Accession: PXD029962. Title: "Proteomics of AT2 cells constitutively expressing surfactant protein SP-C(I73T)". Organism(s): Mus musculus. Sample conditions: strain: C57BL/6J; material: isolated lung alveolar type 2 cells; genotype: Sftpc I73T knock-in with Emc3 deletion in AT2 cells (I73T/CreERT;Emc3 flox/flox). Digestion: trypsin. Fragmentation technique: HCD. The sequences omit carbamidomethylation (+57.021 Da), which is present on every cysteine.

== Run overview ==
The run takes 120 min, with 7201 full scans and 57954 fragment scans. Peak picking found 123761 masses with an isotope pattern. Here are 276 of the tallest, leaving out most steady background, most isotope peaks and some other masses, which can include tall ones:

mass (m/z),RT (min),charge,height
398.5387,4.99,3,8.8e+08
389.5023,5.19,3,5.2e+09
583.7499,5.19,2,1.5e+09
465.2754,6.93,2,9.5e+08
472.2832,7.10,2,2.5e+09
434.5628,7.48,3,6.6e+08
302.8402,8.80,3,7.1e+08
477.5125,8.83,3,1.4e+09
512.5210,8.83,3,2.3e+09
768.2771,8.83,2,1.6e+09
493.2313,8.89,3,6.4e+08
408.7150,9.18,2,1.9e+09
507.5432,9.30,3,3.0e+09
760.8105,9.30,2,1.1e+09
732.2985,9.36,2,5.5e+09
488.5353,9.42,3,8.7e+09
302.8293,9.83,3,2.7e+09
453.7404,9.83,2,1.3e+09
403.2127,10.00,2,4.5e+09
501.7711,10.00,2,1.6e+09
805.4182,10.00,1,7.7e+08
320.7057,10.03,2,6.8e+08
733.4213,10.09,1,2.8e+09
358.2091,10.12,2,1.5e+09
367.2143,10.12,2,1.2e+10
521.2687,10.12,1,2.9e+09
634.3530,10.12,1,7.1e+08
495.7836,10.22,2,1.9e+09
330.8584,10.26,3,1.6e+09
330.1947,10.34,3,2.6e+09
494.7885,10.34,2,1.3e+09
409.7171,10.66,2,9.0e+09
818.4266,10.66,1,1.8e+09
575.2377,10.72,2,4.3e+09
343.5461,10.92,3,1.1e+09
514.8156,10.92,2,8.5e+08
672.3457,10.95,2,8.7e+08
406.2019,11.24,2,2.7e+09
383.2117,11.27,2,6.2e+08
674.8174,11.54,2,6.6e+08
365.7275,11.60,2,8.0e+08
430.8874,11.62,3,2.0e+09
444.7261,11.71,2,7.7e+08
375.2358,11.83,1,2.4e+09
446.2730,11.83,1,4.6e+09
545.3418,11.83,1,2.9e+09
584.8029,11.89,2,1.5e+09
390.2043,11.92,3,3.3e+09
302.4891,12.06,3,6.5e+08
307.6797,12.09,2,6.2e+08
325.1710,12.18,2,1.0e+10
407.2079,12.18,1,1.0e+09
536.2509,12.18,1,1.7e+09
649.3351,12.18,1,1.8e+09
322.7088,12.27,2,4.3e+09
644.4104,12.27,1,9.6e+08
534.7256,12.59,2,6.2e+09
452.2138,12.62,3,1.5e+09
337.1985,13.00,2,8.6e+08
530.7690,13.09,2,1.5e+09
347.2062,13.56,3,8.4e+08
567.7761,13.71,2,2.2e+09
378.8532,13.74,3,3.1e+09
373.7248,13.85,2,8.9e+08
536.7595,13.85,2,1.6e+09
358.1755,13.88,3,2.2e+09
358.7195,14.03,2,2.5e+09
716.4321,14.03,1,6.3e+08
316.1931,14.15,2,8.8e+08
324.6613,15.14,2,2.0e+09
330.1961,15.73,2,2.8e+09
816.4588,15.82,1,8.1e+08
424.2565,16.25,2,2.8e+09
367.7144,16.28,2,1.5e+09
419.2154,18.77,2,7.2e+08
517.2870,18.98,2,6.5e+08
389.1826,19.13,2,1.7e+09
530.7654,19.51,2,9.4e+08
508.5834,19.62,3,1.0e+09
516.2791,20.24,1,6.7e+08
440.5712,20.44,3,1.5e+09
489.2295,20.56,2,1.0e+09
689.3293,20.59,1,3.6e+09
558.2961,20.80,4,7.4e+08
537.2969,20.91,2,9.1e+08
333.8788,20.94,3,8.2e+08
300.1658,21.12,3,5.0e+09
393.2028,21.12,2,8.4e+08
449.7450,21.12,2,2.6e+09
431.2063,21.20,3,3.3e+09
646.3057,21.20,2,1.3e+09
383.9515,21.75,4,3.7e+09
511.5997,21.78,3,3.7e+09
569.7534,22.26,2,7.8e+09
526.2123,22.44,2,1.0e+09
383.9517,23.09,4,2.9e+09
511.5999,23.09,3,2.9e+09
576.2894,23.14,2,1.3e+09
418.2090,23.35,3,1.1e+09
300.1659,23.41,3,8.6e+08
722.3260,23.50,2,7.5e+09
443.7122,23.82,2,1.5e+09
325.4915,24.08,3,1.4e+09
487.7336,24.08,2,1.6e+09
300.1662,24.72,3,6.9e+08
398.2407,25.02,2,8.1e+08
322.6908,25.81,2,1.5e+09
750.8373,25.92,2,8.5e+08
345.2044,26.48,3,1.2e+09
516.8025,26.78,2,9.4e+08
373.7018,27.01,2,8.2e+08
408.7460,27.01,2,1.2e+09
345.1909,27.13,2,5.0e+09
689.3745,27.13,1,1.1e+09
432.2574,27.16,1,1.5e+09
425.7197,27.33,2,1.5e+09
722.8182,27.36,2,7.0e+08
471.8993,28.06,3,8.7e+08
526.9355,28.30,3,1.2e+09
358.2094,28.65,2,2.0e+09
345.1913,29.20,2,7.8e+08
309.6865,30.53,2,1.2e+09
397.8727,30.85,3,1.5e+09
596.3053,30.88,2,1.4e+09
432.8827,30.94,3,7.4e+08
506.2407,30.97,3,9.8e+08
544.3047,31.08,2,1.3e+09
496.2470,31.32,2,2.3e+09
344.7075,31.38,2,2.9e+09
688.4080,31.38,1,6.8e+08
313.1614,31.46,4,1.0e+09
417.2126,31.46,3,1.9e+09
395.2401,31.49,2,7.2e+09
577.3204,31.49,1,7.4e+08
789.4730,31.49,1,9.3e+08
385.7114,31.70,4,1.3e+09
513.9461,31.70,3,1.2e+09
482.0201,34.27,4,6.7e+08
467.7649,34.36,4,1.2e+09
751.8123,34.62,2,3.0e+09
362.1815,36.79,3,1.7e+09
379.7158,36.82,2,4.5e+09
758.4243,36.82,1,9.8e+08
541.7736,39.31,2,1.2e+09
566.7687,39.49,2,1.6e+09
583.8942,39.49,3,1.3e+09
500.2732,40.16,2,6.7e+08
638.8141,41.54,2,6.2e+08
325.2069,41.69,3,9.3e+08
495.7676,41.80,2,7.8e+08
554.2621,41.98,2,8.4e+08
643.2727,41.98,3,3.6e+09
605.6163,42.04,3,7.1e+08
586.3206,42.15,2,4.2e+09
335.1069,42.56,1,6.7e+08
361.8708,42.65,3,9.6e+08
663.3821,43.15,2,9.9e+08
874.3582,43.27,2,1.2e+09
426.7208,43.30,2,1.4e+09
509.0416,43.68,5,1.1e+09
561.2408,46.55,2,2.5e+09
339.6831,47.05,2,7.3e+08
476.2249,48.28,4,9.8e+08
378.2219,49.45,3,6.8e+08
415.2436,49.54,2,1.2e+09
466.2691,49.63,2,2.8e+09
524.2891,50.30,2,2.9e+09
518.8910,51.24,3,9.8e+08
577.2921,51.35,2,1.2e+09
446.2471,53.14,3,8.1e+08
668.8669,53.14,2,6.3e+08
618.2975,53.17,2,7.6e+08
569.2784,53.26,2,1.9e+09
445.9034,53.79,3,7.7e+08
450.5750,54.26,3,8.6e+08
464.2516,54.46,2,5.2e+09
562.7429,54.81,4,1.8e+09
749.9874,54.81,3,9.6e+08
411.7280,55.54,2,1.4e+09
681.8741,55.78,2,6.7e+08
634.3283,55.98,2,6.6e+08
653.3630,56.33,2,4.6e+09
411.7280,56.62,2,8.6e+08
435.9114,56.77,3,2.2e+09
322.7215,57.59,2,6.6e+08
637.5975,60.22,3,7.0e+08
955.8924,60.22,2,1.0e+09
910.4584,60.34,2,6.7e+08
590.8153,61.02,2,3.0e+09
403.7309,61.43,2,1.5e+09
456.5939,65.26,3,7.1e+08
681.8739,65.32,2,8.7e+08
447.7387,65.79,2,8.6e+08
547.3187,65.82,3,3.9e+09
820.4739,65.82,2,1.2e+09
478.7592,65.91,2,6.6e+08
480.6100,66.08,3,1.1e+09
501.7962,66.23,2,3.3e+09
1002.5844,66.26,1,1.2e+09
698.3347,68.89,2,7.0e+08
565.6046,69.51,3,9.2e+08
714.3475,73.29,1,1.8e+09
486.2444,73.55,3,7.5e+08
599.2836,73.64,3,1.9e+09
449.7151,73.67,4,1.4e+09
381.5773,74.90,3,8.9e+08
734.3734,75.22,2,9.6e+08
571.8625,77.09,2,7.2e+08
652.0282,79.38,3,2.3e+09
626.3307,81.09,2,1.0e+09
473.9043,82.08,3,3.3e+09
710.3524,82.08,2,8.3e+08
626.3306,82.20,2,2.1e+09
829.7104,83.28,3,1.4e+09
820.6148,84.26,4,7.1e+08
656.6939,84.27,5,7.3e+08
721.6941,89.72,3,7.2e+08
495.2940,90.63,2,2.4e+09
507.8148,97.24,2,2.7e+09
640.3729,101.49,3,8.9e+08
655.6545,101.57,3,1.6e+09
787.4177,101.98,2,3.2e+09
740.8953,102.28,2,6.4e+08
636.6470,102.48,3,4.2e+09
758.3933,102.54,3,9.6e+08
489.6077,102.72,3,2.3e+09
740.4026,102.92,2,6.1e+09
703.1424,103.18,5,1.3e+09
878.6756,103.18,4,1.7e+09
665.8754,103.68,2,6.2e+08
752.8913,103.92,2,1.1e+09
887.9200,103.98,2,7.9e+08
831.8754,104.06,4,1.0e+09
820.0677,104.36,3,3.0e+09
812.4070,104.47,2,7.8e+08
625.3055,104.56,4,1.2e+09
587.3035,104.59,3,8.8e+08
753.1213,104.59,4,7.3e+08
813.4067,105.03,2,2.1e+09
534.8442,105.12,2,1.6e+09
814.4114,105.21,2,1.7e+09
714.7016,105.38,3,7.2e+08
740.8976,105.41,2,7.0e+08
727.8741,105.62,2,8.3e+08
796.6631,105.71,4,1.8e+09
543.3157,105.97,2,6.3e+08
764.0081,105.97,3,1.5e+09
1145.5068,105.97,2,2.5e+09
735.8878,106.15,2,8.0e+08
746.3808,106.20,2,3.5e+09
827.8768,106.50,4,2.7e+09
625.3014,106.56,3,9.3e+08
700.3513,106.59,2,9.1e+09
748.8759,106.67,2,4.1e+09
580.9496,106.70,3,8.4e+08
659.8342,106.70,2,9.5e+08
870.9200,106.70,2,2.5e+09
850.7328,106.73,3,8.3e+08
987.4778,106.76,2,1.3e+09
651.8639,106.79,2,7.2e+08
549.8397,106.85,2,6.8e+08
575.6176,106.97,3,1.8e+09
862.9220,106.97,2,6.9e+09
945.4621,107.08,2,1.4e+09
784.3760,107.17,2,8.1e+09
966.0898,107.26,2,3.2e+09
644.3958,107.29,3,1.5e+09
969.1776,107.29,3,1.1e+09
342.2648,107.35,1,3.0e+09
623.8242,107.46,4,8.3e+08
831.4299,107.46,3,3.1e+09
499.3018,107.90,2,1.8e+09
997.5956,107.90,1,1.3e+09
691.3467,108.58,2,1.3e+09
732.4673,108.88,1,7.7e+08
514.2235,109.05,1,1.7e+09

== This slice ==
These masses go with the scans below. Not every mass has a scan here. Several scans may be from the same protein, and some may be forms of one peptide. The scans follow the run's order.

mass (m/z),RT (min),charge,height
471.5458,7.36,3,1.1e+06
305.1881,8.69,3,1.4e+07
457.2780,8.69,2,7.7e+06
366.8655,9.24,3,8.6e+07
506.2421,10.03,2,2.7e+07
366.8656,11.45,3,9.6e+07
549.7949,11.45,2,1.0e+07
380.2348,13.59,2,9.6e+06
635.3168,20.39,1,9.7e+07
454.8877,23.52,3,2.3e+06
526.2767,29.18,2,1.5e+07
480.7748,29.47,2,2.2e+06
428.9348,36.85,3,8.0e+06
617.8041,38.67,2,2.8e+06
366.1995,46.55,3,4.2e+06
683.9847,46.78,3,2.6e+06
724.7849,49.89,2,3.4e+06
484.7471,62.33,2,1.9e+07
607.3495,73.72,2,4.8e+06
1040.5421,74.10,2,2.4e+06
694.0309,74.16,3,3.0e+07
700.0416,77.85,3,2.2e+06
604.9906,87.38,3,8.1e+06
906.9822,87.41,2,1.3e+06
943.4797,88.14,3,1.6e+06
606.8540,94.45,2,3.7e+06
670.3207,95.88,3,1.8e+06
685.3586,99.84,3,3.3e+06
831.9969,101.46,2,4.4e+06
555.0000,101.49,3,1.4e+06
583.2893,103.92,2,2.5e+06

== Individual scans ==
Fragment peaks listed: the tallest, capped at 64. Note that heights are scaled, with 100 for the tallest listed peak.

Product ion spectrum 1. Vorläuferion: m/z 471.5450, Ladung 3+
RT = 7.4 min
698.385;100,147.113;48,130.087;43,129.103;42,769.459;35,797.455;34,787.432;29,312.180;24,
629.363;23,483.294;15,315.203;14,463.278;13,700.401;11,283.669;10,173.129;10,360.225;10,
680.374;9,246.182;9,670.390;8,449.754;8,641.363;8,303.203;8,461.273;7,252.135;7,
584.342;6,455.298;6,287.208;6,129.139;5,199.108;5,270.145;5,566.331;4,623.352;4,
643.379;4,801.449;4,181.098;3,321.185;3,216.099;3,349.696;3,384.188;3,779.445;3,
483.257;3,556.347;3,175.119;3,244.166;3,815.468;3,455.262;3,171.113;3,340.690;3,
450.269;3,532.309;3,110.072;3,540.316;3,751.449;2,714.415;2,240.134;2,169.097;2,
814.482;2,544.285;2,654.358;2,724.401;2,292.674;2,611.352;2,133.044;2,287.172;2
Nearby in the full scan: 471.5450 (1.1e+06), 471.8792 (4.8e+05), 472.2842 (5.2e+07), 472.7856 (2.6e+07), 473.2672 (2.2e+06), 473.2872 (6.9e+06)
Top candidate: SLKGQCCDSTEK
Certainty: 60%
From: Transcriptional regulator ATRX (Atrx, Q61687), if the peptide is right
Peaks accounted for: y1-H2O at 129.103 | y1-NH3 at 130.087 | C(cam) immonium at 133.044 | y1 at 147.113 | a2 at 173.129

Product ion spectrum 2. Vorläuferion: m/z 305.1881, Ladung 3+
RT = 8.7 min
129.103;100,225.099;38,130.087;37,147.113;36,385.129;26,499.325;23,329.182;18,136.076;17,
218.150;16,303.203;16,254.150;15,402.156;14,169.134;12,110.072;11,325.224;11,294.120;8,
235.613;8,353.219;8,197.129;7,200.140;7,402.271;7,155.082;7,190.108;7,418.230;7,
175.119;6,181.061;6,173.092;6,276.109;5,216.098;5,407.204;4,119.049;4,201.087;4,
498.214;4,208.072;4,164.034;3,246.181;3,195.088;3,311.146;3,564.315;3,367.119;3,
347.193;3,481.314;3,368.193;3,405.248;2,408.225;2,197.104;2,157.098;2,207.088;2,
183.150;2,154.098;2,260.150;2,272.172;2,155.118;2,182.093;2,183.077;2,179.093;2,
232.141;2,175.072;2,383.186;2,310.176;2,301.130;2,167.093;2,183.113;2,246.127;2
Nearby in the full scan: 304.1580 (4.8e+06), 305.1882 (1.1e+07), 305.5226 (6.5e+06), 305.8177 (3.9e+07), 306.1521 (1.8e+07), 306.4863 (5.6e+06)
Top candidate: SQAKPVGVK
Certainty: 99%
From: Activator of 90 kDa heat shock protein ATPase homolog 1 (Ahsa1, Q8BK64)
Peaks accounted for: y1-H2O at 129.103 | y1-NH3 at 130.087 | y1 at 147.113 | b2 at 216.098 | y2 at 246.181 | int PVG at 254.150 | y3 at 303.203 | int KPV at 325.224 | int PVGV at 353.219 | y4 at 402.271 | y8-NH3++ at 405.248 | y5 at 499.325

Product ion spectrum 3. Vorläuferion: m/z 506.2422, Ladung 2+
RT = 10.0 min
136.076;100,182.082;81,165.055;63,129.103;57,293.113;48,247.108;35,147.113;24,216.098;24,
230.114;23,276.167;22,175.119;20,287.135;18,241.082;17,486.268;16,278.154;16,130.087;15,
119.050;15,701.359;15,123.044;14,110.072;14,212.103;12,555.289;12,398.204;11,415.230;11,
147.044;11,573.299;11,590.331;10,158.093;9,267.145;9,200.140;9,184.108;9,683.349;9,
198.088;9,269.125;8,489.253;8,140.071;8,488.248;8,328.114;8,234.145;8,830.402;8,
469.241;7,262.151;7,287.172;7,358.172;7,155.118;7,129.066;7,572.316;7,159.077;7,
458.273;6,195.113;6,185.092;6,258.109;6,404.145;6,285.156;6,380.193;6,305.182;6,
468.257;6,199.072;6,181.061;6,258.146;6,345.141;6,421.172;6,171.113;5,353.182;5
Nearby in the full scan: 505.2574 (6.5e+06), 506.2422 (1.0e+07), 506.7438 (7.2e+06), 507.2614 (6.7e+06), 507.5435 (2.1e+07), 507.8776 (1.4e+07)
Top candidate: KASQASQEY
Certainty: 99%
From: Histone H2AX (H2ax, P27661)
Peaks accounted for: Y immonium at 136.076 | y1 at 182.082 | b2 at 200.140 | int ASQ-H2O at 269.125 | int ASQ at 287.135 | b3 at 287.172 | y2-H2O at 293.113 | int SQE at 345.141 | int ASQA at 358.172 | b4-NH3 at 398.204 | b4 at 415.230 | y3-H2O at 421.172 | a5 at 458.273 | b5-H2O at 468.257 | b5-NH3 at 469.241 | b5 at 486.268 | b6-H2O at 555.289 | b6 at 573.299 | b7-H2O at 683.349 | b7 at 701.359 | b8 at 830.402

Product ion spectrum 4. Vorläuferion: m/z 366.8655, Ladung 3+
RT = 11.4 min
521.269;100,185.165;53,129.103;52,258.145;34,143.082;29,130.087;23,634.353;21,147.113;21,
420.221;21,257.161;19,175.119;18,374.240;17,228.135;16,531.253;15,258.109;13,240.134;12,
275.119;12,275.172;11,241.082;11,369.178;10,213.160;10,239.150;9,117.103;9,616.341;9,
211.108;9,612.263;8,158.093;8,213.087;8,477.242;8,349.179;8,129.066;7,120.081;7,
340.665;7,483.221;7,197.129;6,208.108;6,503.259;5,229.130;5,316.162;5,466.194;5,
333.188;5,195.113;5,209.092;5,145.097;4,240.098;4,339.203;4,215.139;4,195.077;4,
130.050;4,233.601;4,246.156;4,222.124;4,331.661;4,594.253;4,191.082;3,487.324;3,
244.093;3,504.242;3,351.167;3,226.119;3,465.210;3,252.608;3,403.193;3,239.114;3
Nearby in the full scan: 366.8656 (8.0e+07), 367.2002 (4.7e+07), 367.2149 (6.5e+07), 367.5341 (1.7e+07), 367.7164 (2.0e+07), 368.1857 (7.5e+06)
Top candidate: QPQEEIVQK
Certainty: 99%
From: Extracellular matrix protein 1 (Ecm1, Q61508)
Peaks accounted for: y1-H2O at 129.103 | y1-NH3 at 130.087 | y1 at 147.113 | b2-H2O at 208.108 | b2-NH3 at 209.092 | b2 at 226.119 | y2-H2O at 257.161 | y2-NH3 at 258.145 | y2 at 275.172 | y3 at 374.240 | b4-H2O at 465.210 | b4-NH3 at 466.194 | b4 at 483.221 | y4 at 487.324 | b5-H2O at 594.253 | b5 at 612.263

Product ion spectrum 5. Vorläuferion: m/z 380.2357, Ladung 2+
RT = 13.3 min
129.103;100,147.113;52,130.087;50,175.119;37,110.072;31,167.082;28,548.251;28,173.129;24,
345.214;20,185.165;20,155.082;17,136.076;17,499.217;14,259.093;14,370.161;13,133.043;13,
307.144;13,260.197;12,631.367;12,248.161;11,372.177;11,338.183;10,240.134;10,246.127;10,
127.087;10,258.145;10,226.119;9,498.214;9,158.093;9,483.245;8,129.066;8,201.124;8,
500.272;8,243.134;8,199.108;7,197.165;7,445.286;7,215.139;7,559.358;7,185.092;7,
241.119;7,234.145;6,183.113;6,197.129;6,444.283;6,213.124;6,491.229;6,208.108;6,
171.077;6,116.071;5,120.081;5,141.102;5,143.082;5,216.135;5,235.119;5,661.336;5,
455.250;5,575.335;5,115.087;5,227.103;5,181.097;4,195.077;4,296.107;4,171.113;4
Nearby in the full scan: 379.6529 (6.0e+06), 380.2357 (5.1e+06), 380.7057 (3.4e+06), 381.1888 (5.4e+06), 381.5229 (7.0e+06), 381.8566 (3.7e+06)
Top candidate: LSAEVIK
Certainty: 35%
Competing matches: LGSELIK [5%]; LGSEILK [5%]; IGSEILK [5%]
Fragments explained for the first candidate: y1-H2O at 129.103 | y1-NH3 at 130.087 | y1 at 147.113 | a2 at 173.129 | b2-H2O at 183.113 | b2 at 201.124 | y2 at 260.197 | b5 at 500.272

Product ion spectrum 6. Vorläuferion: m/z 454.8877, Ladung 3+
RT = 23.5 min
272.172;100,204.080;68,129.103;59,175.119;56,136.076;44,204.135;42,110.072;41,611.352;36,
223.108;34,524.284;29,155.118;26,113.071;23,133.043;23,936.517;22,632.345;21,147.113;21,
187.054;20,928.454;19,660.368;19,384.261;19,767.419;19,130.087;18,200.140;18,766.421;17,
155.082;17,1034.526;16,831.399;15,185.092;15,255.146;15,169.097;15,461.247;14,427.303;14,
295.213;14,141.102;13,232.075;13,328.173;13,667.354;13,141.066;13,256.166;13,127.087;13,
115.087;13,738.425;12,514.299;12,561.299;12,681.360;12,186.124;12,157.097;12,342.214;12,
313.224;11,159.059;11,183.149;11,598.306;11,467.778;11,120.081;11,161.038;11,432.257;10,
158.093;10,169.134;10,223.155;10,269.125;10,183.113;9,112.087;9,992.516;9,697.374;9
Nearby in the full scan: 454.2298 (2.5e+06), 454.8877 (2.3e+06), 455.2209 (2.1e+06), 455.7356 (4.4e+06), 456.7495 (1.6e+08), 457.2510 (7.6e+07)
Top candidate: CAPGYIREPDGK
Certainty: 90%
From: Low-density lipoprotein receptor-related protein 2 (Lrp2, A2ARV4)
Peaks accounted for: R-NH3 immonium at 112.087 | y1-H2O at 129.103 | y1-NH3 at 130.087 | a1 at 133.043 | Y immonium at 136.076 | y1 at 147.113 | y2-H2O at 186.124 | a2 at 204.080 | y2 at 204.135 | b2 at 232.075 | y9 at 1034.526

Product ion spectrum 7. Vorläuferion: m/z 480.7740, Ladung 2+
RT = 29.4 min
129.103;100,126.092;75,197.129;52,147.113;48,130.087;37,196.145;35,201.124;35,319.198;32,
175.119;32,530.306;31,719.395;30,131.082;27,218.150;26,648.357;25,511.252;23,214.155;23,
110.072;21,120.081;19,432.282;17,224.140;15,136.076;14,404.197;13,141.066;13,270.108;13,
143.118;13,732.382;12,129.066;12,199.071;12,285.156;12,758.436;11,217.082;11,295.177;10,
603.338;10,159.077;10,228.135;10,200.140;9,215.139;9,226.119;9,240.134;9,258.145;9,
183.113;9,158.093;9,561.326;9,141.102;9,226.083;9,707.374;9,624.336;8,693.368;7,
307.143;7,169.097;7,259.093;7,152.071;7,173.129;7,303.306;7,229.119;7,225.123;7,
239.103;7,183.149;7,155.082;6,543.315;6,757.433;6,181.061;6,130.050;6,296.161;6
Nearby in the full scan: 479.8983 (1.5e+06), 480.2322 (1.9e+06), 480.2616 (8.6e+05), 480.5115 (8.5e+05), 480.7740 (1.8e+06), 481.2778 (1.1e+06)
Top candidate: QLASEITAK
Certainty: 99%
From: Clusterin-associated protein 1 (Cluap1, Q8R3P7)
Peaks accounted for: y1-H2O at 129.103 | y1-NH3 at 130.087 | y1 at 147.113 | y2-H2O at 200.140 | y2-NH3 at 201.124 | a2 at 214.155 | y2 at 218.150 | b2-H2O at 224.140 | b2-NH3 at 225.123 | b3-H2O at 295.177 | b3-NH3 at 296.161 | y3 at 319.198 | y4 at 432.282 | b5-H2O at 511.252 | y5-H2O at 543.315 | y5 at 561.326 | b6-H2O at 624.336 | y6 at 648.357 | y7 at 719.395

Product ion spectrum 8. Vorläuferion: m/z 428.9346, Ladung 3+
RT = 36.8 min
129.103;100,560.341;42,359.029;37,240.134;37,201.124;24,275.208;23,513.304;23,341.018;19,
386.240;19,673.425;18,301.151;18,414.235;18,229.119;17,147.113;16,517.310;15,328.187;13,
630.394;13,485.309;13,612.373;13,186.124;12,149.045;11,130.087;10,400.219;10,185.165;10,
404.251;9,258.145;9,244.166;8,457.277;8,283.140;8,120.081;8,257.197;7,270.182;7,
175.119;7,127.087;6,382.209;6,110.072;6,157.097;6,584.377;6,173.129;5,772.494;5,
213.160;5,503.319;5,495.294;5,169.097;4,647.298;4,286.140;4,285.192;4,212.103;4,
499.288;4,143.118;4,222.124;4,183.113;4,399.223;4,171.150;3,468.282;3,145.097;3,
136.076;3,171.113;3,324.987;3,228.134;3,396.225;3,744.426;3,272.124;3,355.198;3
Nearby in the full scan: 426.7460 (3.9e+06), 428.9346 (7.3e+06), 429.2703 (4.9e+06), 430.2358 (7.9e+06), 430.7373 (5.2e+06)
Top candidate: GKDIVVLGVEKK
Certainty: 99%
From: Proteasome subunit alpha type-7 (Psma7, Q9Z2U0)
Peaks accounted for: y1-H2O at 129.103 | y1-NH3 at 130.087 | y1 at 147.113 | b2-NH3 at 169.097 | b2 at 186.124 | y2-H2O at 257.197 | int VLG at 270.182 | y2 at 275.208 | b3-H2O at 283.140 | int GVE at 286.140 | b3 at 301.151 | int DIV at 328.187 | y3-H2O at 386.240 | b4-H2O at 396.225 | int LGVE at 399.223 | y3 at 404.251 | b4 at 414.235 | y4-H2O at 485.309 | b5-H2O at 495.294 | y4 at 503.319 | b5 at 513.304 | y5 at 560.341 | a6 at 584.377 | b6 at 612.373 | y6 at 673.425 | y7 at 772.494

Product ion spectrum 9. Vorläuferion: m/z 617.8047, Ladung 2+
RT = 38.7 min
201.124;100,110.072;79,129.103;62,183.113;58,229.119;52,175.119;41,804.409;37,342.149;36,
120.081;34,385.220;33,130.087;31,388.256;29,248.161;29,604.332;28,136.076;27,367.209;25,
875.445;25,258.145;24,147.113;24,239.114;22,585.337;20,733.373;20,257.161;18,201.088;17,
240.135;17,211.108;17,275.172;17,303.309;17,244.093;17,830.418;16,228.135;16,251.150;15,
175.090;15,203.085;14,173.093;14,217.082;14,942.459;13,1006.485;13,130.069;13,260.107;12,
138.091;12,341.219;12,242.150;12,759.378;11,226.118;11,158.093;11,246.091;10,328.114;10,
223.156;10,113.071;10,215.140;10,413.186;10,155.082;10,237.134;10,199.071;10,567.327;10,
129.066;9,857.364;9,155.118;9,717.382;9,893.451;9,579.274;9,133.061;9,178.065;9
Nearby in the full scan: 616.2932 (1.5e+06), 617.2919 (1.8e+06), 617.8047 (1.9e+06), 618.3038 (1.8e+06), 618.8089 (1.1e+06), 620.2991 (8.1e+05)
Top candidate: EVMAAESELQK
Certainty: 99%
From: Protein DPCD (Dpcd, Q8BPA8)
Peaks accounted for: y1-H2O at 129.103 | y1-NH3 at 130.087 | y1 at 147.113 | a2 at 201.124 | b2-H2O at 211.108 | b2 at 229.119 | y2-H2O at 257.161 | y2-NH3 at 258.145 | y2 at 275.172 | b3-H2O at 342.149 | y3 at 388.256 | b4-H2O at 413.186 | y5 at 604.332 | y6 at 733.373 | y7 at 804.409 | y8 at 875.445 | y9 at 1006.485

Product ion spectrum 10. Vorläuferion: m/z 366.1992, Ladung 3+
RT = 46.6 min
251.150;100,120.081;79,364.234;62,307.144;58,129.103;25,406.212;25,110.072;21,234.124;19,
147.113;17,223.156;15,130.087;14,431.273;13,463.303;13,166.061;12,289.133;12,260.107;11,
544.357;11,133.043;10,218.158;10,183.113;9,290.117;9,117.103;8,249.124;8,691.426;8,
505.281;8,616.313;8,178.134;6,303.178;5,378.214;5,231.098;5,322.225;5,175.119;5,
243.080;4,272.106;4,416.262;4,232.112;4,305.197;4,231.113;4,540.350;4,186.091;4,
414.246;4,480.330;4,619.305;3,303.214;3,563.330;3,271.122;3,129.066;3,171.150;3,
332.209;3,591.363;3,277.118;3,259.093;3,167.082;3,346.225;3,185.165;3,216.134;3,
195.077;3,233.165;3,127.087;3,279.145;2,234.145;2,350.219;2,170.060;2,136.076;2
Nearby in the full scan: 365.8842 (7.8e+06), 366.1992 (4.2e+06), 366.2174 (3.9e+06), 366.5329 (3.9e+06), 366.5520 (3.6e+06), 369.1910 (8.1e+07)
Top candidate: FEEFLQRK
Certainty: 99%
From: 2-oxoglutarate dehydrogenase complex component E1 (Ogdh, Q60597)
Peaks accounted for: F immonium at 120.081 | y1-H2O at 129.103 | y1-NH3 at 130.087 | y1 at 147.113 | a2 at 249.124 | b2 at 277.118 | y2 at 303.214 | y3-NH3 at 414.246 | y3 at 431.273 | y4 at 544.357 | y5 at 691.426

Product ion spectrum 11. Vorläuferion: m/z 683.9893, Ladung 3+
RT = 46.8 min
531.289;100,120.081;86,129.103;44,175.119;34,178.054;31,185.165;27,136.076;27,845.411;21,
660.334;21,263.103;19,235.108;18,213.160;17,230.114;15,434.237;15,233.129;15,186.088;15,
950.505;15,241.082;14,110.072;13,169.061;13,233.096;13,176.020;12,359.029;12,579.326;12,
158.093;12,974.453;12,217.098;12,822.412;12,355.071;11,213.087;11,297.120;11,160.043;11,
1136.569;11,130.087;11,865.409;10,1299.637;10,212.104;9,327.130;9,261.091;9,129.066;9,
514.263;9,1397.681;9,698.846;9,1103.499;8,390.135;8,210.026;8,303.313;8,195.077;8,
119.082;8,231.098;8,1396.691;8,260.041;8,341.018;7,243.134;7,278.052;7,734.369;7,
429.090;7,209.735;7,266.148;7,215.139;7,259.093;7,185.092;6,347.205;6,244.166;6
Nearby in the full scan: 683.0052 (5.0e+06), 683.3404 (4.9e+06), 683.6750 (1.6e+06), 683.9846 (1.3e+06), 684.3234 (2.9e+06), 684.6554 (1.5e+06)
Top candidate: VLETENNFEEGQEPSATR
Certainty: 99%
From: Microtubule-actin cross-linking factor 1, isoforms 1/2/3/4 (Macf1, Q9QXZ0)
Peaks accounted for: F immonium at 120.081 | y1-NH3 at 158.093 | y1 at 175.119 | a2 at 185.165 | b2 at 213.160 | y5++ at 266.148 | y3 at 347.205 | y4 at 434.237 | y5-NH3 at 514.263 | y5 at 531.289 | y6 at 660.334 | y8 at 845.411 | y9 at 974.453 | y10 at 1103.499

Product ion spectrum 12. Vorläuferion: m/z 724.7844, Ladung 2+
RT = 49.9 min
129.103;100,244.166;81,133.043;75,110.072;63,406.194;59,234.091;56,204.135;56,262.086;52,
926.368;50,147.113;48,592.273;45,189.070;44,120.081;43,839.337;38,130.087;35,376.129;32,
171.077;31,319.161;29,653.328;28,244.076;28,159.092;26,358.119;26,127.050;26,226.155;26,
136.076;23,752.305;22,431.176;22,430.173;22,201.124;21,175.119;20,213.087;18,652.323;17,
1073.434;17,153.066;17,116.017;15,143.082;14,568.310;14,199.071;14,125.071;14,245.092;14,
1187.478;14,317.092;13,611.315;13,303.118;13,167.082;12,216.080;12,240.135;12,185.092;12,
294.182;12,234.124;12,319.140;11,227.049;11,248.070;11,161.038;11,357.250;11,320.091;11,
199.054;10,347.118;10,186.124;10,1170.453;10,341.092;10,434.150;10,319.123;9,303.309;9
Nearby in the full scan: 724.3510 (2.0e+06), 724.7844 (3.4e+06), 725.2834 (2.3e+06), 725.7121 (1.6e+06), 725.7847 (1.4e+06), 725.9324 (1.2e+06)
Top candidate: CTNFSSCWSDGK
Certainty: 99%
From: Microtubule-actin cross-linking factor 1, isoforms 1/2/3/4 (Macf1, Q9QXZ0)
Peaks accounted for: F immonium at 120.081 | y1-H2O at 129.103 | y1-NH3 at 130.087 | a1 at 133.043 | y1 at 147.113 | W immonium at 159.092 | y2-H2O at 186.124 | y2 at 204.135 | a2 at 234.091 | b2-H2O at 244.076 | int SC at 248.070 | b2 at 262.086 | int CW-CO at 319.123 | y3 at 319.161 | int CW at 347.118 | b3-H2O at 358.119 | b3 at 376.129 | y4 at 406.194 | int SCW at 434.150 | y5 at 592.273 | y6 at 752.305 | y7 at 839.337 | y8 at 926.368 | y9 at 1073.434 | y10-NH3 at 1170.453 | y10 at 1187.478

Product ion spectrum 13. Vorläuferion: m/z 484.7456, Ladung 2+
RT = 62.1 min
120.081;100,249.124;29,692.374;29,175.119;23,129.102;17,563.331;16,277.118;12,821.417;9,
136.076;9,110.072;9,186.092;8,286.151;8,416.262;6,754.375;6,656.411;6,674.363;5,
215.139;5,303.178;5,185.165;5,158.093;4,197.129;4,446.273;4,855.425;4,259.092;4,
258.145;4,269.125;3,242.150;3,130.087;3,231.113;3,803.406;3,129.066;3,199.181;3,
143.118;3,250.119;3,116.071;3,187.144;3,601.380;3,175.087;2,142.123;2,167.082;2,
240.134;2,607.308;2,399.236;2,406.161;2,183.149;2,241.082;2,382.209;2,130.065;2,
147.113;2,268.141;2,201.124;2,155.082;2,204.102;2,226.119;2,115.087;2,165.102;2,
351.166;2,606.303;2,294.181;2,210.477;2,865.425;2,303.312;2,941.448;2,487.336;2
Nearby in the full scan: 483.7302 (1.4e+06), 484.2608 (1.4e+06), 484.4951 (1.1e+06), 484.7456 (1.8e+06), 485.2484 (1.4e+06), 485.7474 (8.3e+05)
Relative to scan 10, the neutral mass is about 128.10 Da lighter. The peaks in common include that scan's b2. Moved by the same mass: scan 10's y2 to 175.119 (y1 here), y3 to 303.178 (y2 here), y4 to 416.262 (y3 here), y5 to 563.331 (y4 here).
Top candidate: FEEFLQR
Certainty: 99%
From: 2-oxoglutarate dehydrogenase complex component E1 (Ogdh, Q60597)
Peaks accounted for: F immonium at 120.081 | y1-NH3 at 158.093 | y1 at 175.119 | int EE-H2O at 241.082 | int LQ at 242.150 | a2 at 249.124 | int EE at 259.092 | b2 at 277.118 | y2-NH3 at 286.151 | y2 at 303.178 | y3-NH3 at 399.236 | b3 at 406.161 | y3 at 416.262 | y4 at 563.331 | y5-H2O at 674.363 | y5 at 692.374 | y6-H2O at 803.406 | y6 at 821.417

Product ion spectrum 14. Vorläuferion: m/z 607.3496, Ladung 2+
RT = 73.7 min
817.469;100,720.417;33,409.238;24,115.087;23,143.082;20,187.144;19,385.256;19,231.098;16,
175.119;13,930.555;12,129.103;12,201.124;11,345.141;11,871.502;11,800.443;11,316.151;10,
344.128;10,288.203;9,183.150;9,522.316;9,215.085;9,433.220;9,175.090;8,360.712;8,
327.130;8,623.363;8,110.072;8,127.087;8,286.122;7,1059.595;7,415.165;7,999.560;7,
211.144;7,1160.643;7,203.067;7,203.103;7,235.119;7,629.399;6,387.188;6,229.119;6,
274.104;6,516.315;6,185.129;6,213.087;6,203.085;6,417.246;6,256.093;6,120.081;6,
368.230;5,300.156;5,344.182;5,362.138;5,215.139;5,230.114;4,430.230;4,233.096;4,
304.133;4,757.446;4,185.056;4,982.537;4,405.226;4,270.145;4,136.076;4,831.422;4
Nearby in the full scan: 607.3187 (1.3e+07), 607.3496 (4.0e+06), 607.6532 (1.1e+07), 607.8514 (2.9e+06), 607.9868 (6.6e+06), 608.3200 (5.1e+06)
Top candidate: TLQNQLVELR
Certainty: 90%
From: Microtubule-actin cross-linking factor 1, isoforms 1/2/3/4 (Macf1, Q9QXZ0)
Peaks accounted for: y1 at 175.119 | a2 at 187.144 | b2 at 215.139 | y2 at 288.203 | y3 at 417.246 | y4 at 516.315 | y5 at 629.399 | y7 at 871.502 | y8-NH3 at 982.537 | y8 at 999.560
Likely interfering peptide: AASDIAMTELPPTHPIR [z=3] - b2 at 143.082 | b3 at 230.114 | b4 at 345.141 | y3 at 385.256 | y4 at 522.316 | y5 at 623.363 | y6 at 720.417 | y7 at 817.469 | y8 at 930.555 | y9 at 1059.595 | y10 at 1160.643

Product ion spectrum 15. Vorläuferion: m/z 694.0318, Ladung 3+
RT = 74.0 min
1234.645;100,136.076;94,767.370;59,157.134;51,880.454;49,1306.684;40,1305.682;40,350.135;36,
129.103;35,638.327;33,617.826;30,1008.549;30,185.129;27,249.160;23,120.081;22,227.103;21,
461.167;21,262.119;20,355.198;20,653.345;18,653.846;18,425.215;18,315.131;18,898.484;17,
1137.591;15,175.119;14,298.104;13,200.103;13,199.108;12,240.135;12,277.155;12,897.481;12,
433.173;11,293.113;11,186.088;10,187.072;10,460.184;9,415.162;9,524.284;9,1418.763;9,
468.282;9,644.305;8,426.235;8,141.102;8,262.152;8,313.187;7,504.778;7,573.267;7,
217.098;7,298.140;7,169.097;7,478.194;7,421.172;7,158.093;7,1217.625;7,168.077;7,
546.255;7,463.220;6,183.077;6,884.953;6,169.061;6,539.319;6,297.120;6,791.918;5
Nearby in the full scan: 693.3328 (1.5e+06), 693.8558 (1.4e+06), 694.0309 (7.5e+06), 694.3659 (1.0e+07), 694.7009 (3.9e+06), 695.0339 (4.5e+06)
Top candidate: LAQGEYIAPEKIENVYSR
Certainty: 99%
From: Long-chain-fatty-acid--CoA ligase 5 (Acsl5, Q8JZR0)
Peaks accounted for: Y immonium at 136.076 | int AP-CO at 141.102 | a2 at 157.134 | y1-NH3 at 158.093 | int GE-H2O at 169.061 | int AP at 169.097 | y1 at 175.119 | b2 at 185.129 | int QG at 186.088 | int GE at 187.072 | int PE-CO at 199.108 | int AQ at 200.103 | int PE at 227.103 | int YI-CO at 249.160 | y2 at 262.152 | int YI at 277.155 | int EY at 293.113 | int QGE-H2O at 297.120 | int APE at 298.140 | b3 at 313.187 | int QGE at 315.131 | int GEY at 350.135 | int PEK at 355.198 | y3 at 425.215 | int APEK at 426.235 | int GEYI at 463.220 | int PEKI at 468.282 | int QGEY at 478.194 | y8++ at 504.778 | y4 at 524.284 | y10++ at 617.826 | y5 at 638.327 | b6-H2O at 644.305 | y11++ at 653.345 | y11++ iso1 at 653.846 | y6 at 767.370 | y7 at 880.454 | y8 at 1008.549 | y9 at 1137.591 | y10-NH3 at 1217.625 | y10 at 1234.645 | y11 at 1305.682 | y11 iso1 at 1306.684 | y12 at 1418.763

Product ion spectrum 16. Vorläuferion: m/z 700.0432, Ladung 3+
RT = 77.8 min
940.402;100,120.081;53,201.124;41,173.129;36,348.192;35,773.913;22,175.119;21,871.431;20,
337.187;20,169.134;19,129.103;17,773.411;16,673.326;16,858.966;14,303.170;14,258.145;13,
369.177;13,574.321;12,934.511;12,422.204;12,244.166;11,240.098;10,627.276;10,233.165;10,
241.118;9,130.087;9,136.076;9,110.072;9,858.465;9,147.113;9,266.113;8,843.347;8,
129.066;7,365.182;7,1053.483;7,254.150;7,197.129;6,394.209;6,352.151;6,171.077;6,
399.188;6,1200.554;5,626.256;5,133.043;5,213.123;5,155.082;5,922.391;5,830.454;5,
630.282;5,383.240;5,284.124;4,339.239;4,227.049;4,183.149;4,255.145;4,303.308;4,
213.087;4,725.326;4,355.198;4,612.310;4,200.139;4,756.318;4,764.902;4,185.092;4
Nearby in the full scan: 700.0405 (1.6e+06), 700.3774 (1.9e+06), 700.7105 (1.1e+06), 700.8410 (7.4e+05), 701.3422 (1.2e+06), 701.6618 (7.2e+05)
Top candidate: none found

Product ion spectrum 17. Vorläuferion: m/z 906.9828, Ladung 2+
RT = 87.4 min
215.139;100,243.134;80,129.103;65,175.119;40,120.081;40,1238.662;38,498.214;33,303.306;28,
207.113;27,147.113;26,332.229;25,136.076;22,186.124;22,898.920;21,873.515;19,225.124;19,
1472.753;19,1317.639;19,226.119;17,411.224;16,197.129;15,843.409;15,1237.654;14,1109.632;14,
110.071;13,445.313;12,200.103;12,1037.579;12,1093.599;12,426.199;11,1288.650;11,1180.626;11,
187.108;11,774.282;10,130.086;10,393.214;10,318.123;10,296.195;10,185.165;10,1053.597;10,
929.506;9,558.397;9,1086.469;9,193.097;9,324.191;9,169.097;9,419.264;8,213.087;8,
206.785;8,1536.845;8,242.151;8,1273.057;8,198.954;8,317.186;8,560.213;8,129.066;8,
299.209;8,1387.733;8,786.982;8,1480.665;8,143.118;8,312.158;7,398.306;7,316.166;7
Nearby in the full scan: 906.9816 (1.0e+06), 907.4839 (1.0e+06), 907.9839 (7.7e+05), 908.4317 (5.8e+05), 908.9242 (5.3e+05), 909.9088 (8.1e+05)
Top candidate: EIVSFGSGYGGNSLLGKK
Certainty: 99%
From: Phosphoenolpyruvate carboxykinase [GTP], mitochondrial (Pck2, Q8BH04)
Peaks accounted for: F immonium at 120.081 | y1-H2O at 129.103 | y1-NH3 at 130.086 | Y immonium at 136.076 | y1 at 147.113 | a2 at 215.139 | b2-H2O at 225.124 | b2 at 243.134 | int LGK at 299.209 | b3-H2O at 324.191 | y3 at 332.229 | b4-H2O at 411.224 | y4 at 445.313 | y5 at 558.397 | y9 at 873.515 | y11 at 1093.599 | y12 at 1180.626 | y13 at 1237.654

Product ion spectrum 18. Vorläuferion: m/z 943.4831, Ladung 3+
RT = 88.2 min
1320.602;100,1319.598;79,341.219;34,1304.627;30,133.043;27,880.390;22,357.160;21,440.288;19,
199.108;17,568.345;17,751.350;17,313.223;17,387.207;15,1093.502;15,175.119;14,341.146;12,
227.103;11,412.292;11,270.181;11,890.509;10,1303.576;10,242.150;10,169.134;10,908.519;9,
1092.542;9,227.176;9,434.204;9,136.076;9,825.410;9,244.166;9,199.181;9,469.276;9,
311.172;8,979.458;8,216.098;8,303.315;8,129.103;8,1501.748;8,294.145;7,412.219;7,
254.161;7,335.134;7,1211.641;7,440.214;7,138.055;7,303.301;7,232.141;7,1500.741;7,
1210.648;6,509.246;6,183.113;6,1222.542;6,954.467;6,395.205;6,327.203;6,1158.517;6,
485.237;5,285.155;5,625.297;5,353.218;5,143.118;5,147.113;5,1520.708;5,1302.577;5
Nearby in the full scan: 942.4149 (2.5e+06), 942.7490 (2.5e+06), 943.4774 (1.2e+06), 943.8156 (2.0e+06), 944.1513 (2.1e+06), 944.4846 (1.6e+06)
Top candidate: VGLAVQGPSVSSQVTVPENVENQNYGR
Certainty: 99%
From: Low-density lipoprotein receptor-related protein 2 (Lrp2, A2ARV4)
Peaks accounted for: a2 at 129.103 | Y immonium at 136.076 | y1 at 175.119 | y2 at 232.141 | int GLA at 242.150 | b3 at 270.181 | int VQG at 285.155 | a4 at 313.223 | int NYG at 335.134 | int PEN at 341.146 | b4 at 341.219 | y3 at 395.205 | a5 at 412.292 | int VPEN at 440.214 | b5 at 440.288 | y4 at 509.246 | b6 at 568.345 | y6 at 751.350 | y7 at 880.390 | b10-H2O at 890.509 | b10 at 908.519 | y8 at 979.458 | y9 at 1093.502 | b13 at 1210.648 | b13 iso1 at 1211.641 | y10 at 1222.542 | y11-NH3 at 1302.577 | y11 at 1319.598 | y11 iso1 at 1320.602

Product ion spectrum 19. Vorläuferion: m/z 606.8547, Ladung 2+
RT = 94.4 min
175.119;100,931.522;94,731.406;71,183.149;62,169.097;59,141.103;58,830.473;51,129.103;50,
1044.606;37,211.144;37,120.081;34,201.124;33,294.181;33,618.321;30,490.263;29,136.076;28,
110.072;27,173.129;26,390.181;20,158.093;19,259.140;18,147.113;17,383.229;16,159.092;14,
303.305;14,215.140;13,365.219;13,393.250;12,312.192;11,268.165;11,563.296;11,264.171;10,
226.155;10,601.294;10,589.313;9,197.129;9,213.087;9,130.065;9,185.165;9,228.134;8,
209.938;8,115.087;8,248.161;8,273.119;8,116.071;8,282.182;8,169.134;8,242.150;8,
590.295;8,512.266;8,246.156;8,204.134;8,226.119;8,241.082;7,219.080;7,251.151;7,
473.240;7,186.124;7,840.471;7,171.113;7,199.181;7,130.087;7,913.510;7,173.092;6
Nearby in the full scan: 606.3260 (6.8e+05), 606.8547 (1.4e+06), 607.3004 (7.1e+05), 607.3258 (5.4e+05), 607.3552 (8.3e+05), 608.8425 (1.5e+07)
Top candidate: APLTVLQSIDR
Certainty: 99%
From: Microtubule-actin cross-linking factor 1, isoforms 1/2/3/4 (Macf1, Q9QXZ0)
Peaks accounted for: a2 at 141.103 | y1-NH3 at 158.093 | b2 at 169.097 | int TV-CO at 173.129 | y1 at 175.119 | int PL-CO at 183.149 | int LT-H2O at 197.129 | int TV at 201.124 | int PL at 211.144 | int LT at 215.140 | int LQ at 242.150 | b3-H2O at 264.171 | y2-NH3 at 273.119 | b3 at 282.182 | int PLT-H2O at 294.181 | int PLT at 312.192 | b4-H2O at 365.219 | b4 at 383.229 | y4-NH3 at 473.240 | y4 at 490.263 | y5-NH3 at 601.294 | y5 at 618.321 | y6 at 731.406 | y7 at 830.473 | y8-H2O at 913.510 | y8 at 931.522 | y9 at 1044.606

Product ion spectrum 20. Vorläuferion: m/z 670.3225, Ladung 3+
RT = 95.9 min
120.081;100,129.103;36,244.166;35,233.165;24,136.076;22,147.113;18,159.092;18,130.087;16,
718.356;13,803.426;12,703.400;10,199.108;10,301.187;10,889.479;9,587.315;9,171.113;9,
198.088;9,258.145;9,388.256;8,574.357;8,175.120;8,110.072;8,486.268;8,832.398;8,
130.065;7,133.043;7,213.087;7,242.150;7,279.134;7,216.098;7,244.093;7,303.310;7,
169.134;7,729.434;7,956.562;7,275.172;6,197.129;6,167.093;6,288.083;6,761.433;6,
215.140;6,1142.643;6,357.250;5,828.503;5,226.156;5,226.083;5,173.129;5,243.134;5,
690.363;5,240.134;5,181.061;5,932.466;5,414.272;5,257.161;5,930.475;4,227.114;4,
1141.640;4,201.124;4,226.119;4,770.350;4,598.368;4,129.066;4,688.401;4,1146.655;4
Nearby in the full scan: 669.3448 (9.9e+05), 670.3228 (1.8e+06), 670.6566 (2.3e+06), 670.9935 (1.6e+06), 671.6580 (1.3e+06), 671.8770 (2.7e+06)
Top candidate: SRLETMNQCWESVLQK
Certainty: 90%
From: Microtubule-actin cross-linking factor 1, isoforms 1/2/3/4 (Macf1, Q9QXZ0)
Peaks accounted for: y1-H2O at 129.103 | y1-NH3 at 130.087 | C(cam) immonium at 133.043 | y1 at 147.113 | W immonium at 159.092 | b2-NH3 at 227.114 | y4++ at 244.166 | y2-H2O at 257.161 | y2-NH3 at 258.145 | y2 at 275.172 | y3 at 388.256 | b4 at 486.268 | y5 at 574.357 | b5 at 587.315 | a6 at 690.363 | y6 at 703.400 | b6 at 718.356 | b7 at 832.398 | y7 at 889.479

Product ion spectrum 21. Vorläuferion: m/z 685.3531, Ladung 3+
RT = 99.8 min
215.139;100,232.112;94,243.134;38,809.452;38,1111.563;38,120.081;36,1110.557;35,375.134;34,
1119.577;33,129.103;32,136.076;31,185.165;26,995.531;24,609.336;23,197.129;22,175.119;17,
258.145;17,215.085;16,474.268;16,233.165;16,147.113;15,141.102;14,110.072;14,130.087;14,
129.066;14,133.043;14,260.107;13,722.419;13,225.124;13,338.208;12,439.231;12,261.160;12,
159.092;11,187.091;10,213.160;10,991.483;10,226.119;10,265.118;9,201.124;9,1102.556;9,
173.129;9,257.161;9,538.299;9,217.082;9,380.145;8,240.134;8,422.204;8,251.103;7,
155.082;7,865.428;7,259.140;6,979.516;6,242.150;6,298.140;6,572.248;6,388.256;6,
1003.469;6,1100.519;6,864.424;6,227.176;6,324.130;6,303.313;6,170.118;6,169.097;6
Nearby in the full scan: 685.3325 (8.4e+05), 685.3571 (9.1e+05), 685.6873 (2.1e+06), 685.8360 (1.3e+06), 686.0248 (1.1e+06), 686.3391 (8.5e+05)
Top candidate: unknown
Several fragments fit a peptide of similar m/z: CVDWSIAVYTR [z=2] - y1 at 175.119 | b2 at 260.107 | b3 at 375.134 | y3 at 439.231 | y4 at 538.299 | y5 at 609.336 | y6 at 722.419 | y7 at 809.452 | y8 at 995.531 | y9 at 1110.557

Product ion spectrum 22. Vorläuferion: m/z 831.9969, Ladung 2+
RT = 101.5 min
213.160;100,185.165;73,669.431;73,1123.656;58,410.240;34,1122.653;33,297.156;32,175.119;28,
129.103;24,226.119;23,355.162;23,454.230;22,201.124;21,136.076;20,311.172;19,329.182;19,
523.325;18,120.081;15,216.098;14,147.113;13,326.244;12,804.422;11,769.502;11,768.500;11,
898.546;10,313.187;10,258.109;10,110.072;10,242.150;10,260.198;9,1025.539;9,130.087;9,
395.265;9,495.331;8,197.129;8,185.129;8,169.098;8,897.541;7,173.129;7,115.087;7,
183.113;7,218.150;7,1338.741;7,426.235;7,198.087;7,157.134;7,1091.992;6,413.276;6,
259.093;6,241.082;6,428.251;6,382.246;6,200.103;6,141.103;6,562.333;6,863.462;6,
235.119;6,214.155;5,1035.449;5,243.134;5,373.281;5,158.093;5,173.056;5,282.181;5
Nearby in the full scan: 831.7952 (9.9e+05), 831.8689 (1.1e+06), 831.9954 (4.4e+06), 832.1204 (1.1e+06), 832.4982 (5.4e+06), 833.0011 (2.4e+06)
Top candidate: IVISQPQEVPAQLLK
Certainty: 99%
From: Microtubule-actin cross-linking factor 1, isoforms 1/2/3/4 (Macf1, Q9QXZ0)
Peaks accounted for: y1-H2O at 129.103 | y1-NH3 at 130.087 | y1 at 147.113 | a2 at 185.165 | b2 at 213.160 | y2 at 260.198 | int PAQ at 297.156 | int ISQ-H2O at 311.172 | int AQL at 313.187 | b3 at 326.244 | int ISQ at 329.182 | int PQE at 355.162 | y3 at 373.281 | b4-H2O at 395.265 | int PAQL at 410.240 | b4 at 413.276 | int ISQP at 426.235 | int VISQ at 428.251 | int PQEV at 454.230 | b5-H2O at 523.325 | y6 at 669.431 | y7 at 768.500 | y8 at 897.541 | y10 at 1122.653

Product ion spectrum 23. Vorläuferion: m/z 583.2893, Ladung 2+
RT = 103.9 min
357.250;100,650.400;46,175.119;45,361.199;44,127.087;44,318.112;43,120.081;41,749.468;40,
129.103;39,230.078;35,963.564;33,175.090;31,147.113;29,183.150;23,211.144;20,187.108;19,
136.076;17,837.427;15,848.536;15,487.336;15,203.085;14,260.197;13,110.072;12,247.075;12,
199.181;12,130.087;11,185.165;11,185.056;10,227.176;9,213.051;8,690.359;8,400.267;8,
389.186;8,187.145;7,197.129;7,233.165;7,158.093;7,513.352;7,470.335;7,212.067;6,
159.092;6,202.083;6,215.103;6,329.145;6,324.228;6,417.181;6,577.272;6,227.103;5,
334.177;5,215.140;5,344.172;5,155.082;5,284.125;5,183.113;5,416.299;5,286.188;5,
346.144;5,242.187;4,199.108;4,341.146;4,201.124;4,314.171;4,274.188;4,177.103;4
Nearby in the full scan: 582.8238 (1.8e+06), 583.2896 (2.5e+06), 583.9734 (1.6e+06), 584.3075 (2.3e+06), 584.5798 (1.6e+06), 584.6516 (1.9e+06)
Top candidate: DNVFLTDWR
Certainty: 99%
From: Low-density lipoprotein receptor-related protein 2 (Lrp2, A2ARV4)
Peaks accounted for: F immonium at 120.081 | y1-NH3 at 158.093 | W immonium at 159.092 | y1 at 175.119 | a2 at 202.083 | b2-H2O at 212.067 | b2-NH3 at 213.051 | b2 at 230.078 | b3 at 329.145 | y2-NH3 at 344.172 | y2 at 361.199 | y4 at 577.272 | y6 at 837.427

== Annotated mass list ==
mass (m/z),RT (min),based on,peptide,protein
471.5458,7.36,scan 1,SLKGQCCDSTEK (uncertain),"Atrx, if the peptide is right"
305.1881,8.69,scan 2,SQAKPVGVK,Ahsa1
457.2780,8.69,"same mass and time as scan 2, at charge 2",SQAKPVGVK,Ahsa1
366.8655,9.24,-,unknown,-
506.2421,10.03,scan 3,KASQASQEY,H2ax
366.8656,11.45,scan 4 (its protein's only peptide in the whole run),QPQEEIVQK,Ecm1 (rests on one peptide)
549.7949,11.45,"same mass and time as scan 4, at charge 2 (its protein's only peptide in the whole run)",QPQEEIVQK,Ecm1 (rests on one peptide)
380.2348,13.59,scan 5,LSAEVIK (only a guess),-
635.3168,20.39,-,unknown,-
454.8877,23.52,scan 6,CAPGYIREPDGK,Lrp2
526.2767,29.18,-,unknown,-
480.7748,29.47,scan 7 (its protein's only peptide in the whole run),QLASEITAK,Cluap1 (rests on one peptide)
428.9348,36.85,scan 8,GKDIVVLGVEKK,Psma7
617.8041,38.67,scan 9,EVMAAESELQK,Dpcd
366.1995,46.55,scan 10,FEEFLQRK,Ogdh
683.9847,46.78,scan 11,VLETENNFEEGQEPSATR,Macf1
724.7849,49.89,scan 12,CTNFSSCWSDGK,Macf1
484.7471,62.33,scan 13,FEEFLQR,Ogdh
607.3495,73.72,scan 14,TLQNQLVELR,Macf1
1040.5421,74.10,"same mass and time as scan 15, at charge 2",LAQGEYIAPEKIENVYSR,Acsl5
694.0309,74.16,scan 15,LAQGEYIAPEKIENVYSR,Acsl5
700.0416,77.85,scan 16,unknown,-
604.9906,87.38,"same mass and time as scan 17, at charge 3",EIVSFGSGYGGNSLLGKK,Pck2
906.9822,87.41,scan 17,EIVSFGSGYGGNSLLGKK,Pck2
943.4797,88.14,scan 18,VGLAVQGPSVSSQVTVPENVENQNYGR,Lrp2
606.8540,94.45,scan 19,APLTVLQSIDR,Macf1
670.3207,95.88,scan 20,SRLETMNQCWESVLQK,Macf1
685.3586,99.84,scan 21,unknown,-
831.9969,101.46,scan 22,IVISQPQEVPAQLLK,Macf1
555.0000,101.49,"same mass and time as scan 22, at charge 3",IVISQPQEVPAQLLK,Macf1
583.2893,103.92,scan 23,DNVFLTDWR,Lrp2

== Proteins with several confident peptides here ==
- Scans 6, 18 and 23: 3 peptides of Low-density lipoprotein receptor-related protein 2 (Lrp2, A2ARV4). These scans cover residues 923-931, 3180-3191 and 4536-4562 of its 4660 residues.
- Scans 10 and 13: 2 peptides of 2-oxoglutarate dehydrogenase complex component E1 (Ogdh, Q60597). These scans cover residues 264-271 of its 1023 residues.
- Scans 11, 12, 14, 19, 20 and 22: 6 peptides of Microtubule-actin cross-linking factor 1, isoforms 1/2/3/4 (Macf1, Q9QXZ0). These scans cover residues 216-227, 2466-2476, 3393-3407, 3911-3928, 4836-4845 and 6260-6275 of its 7354 residues.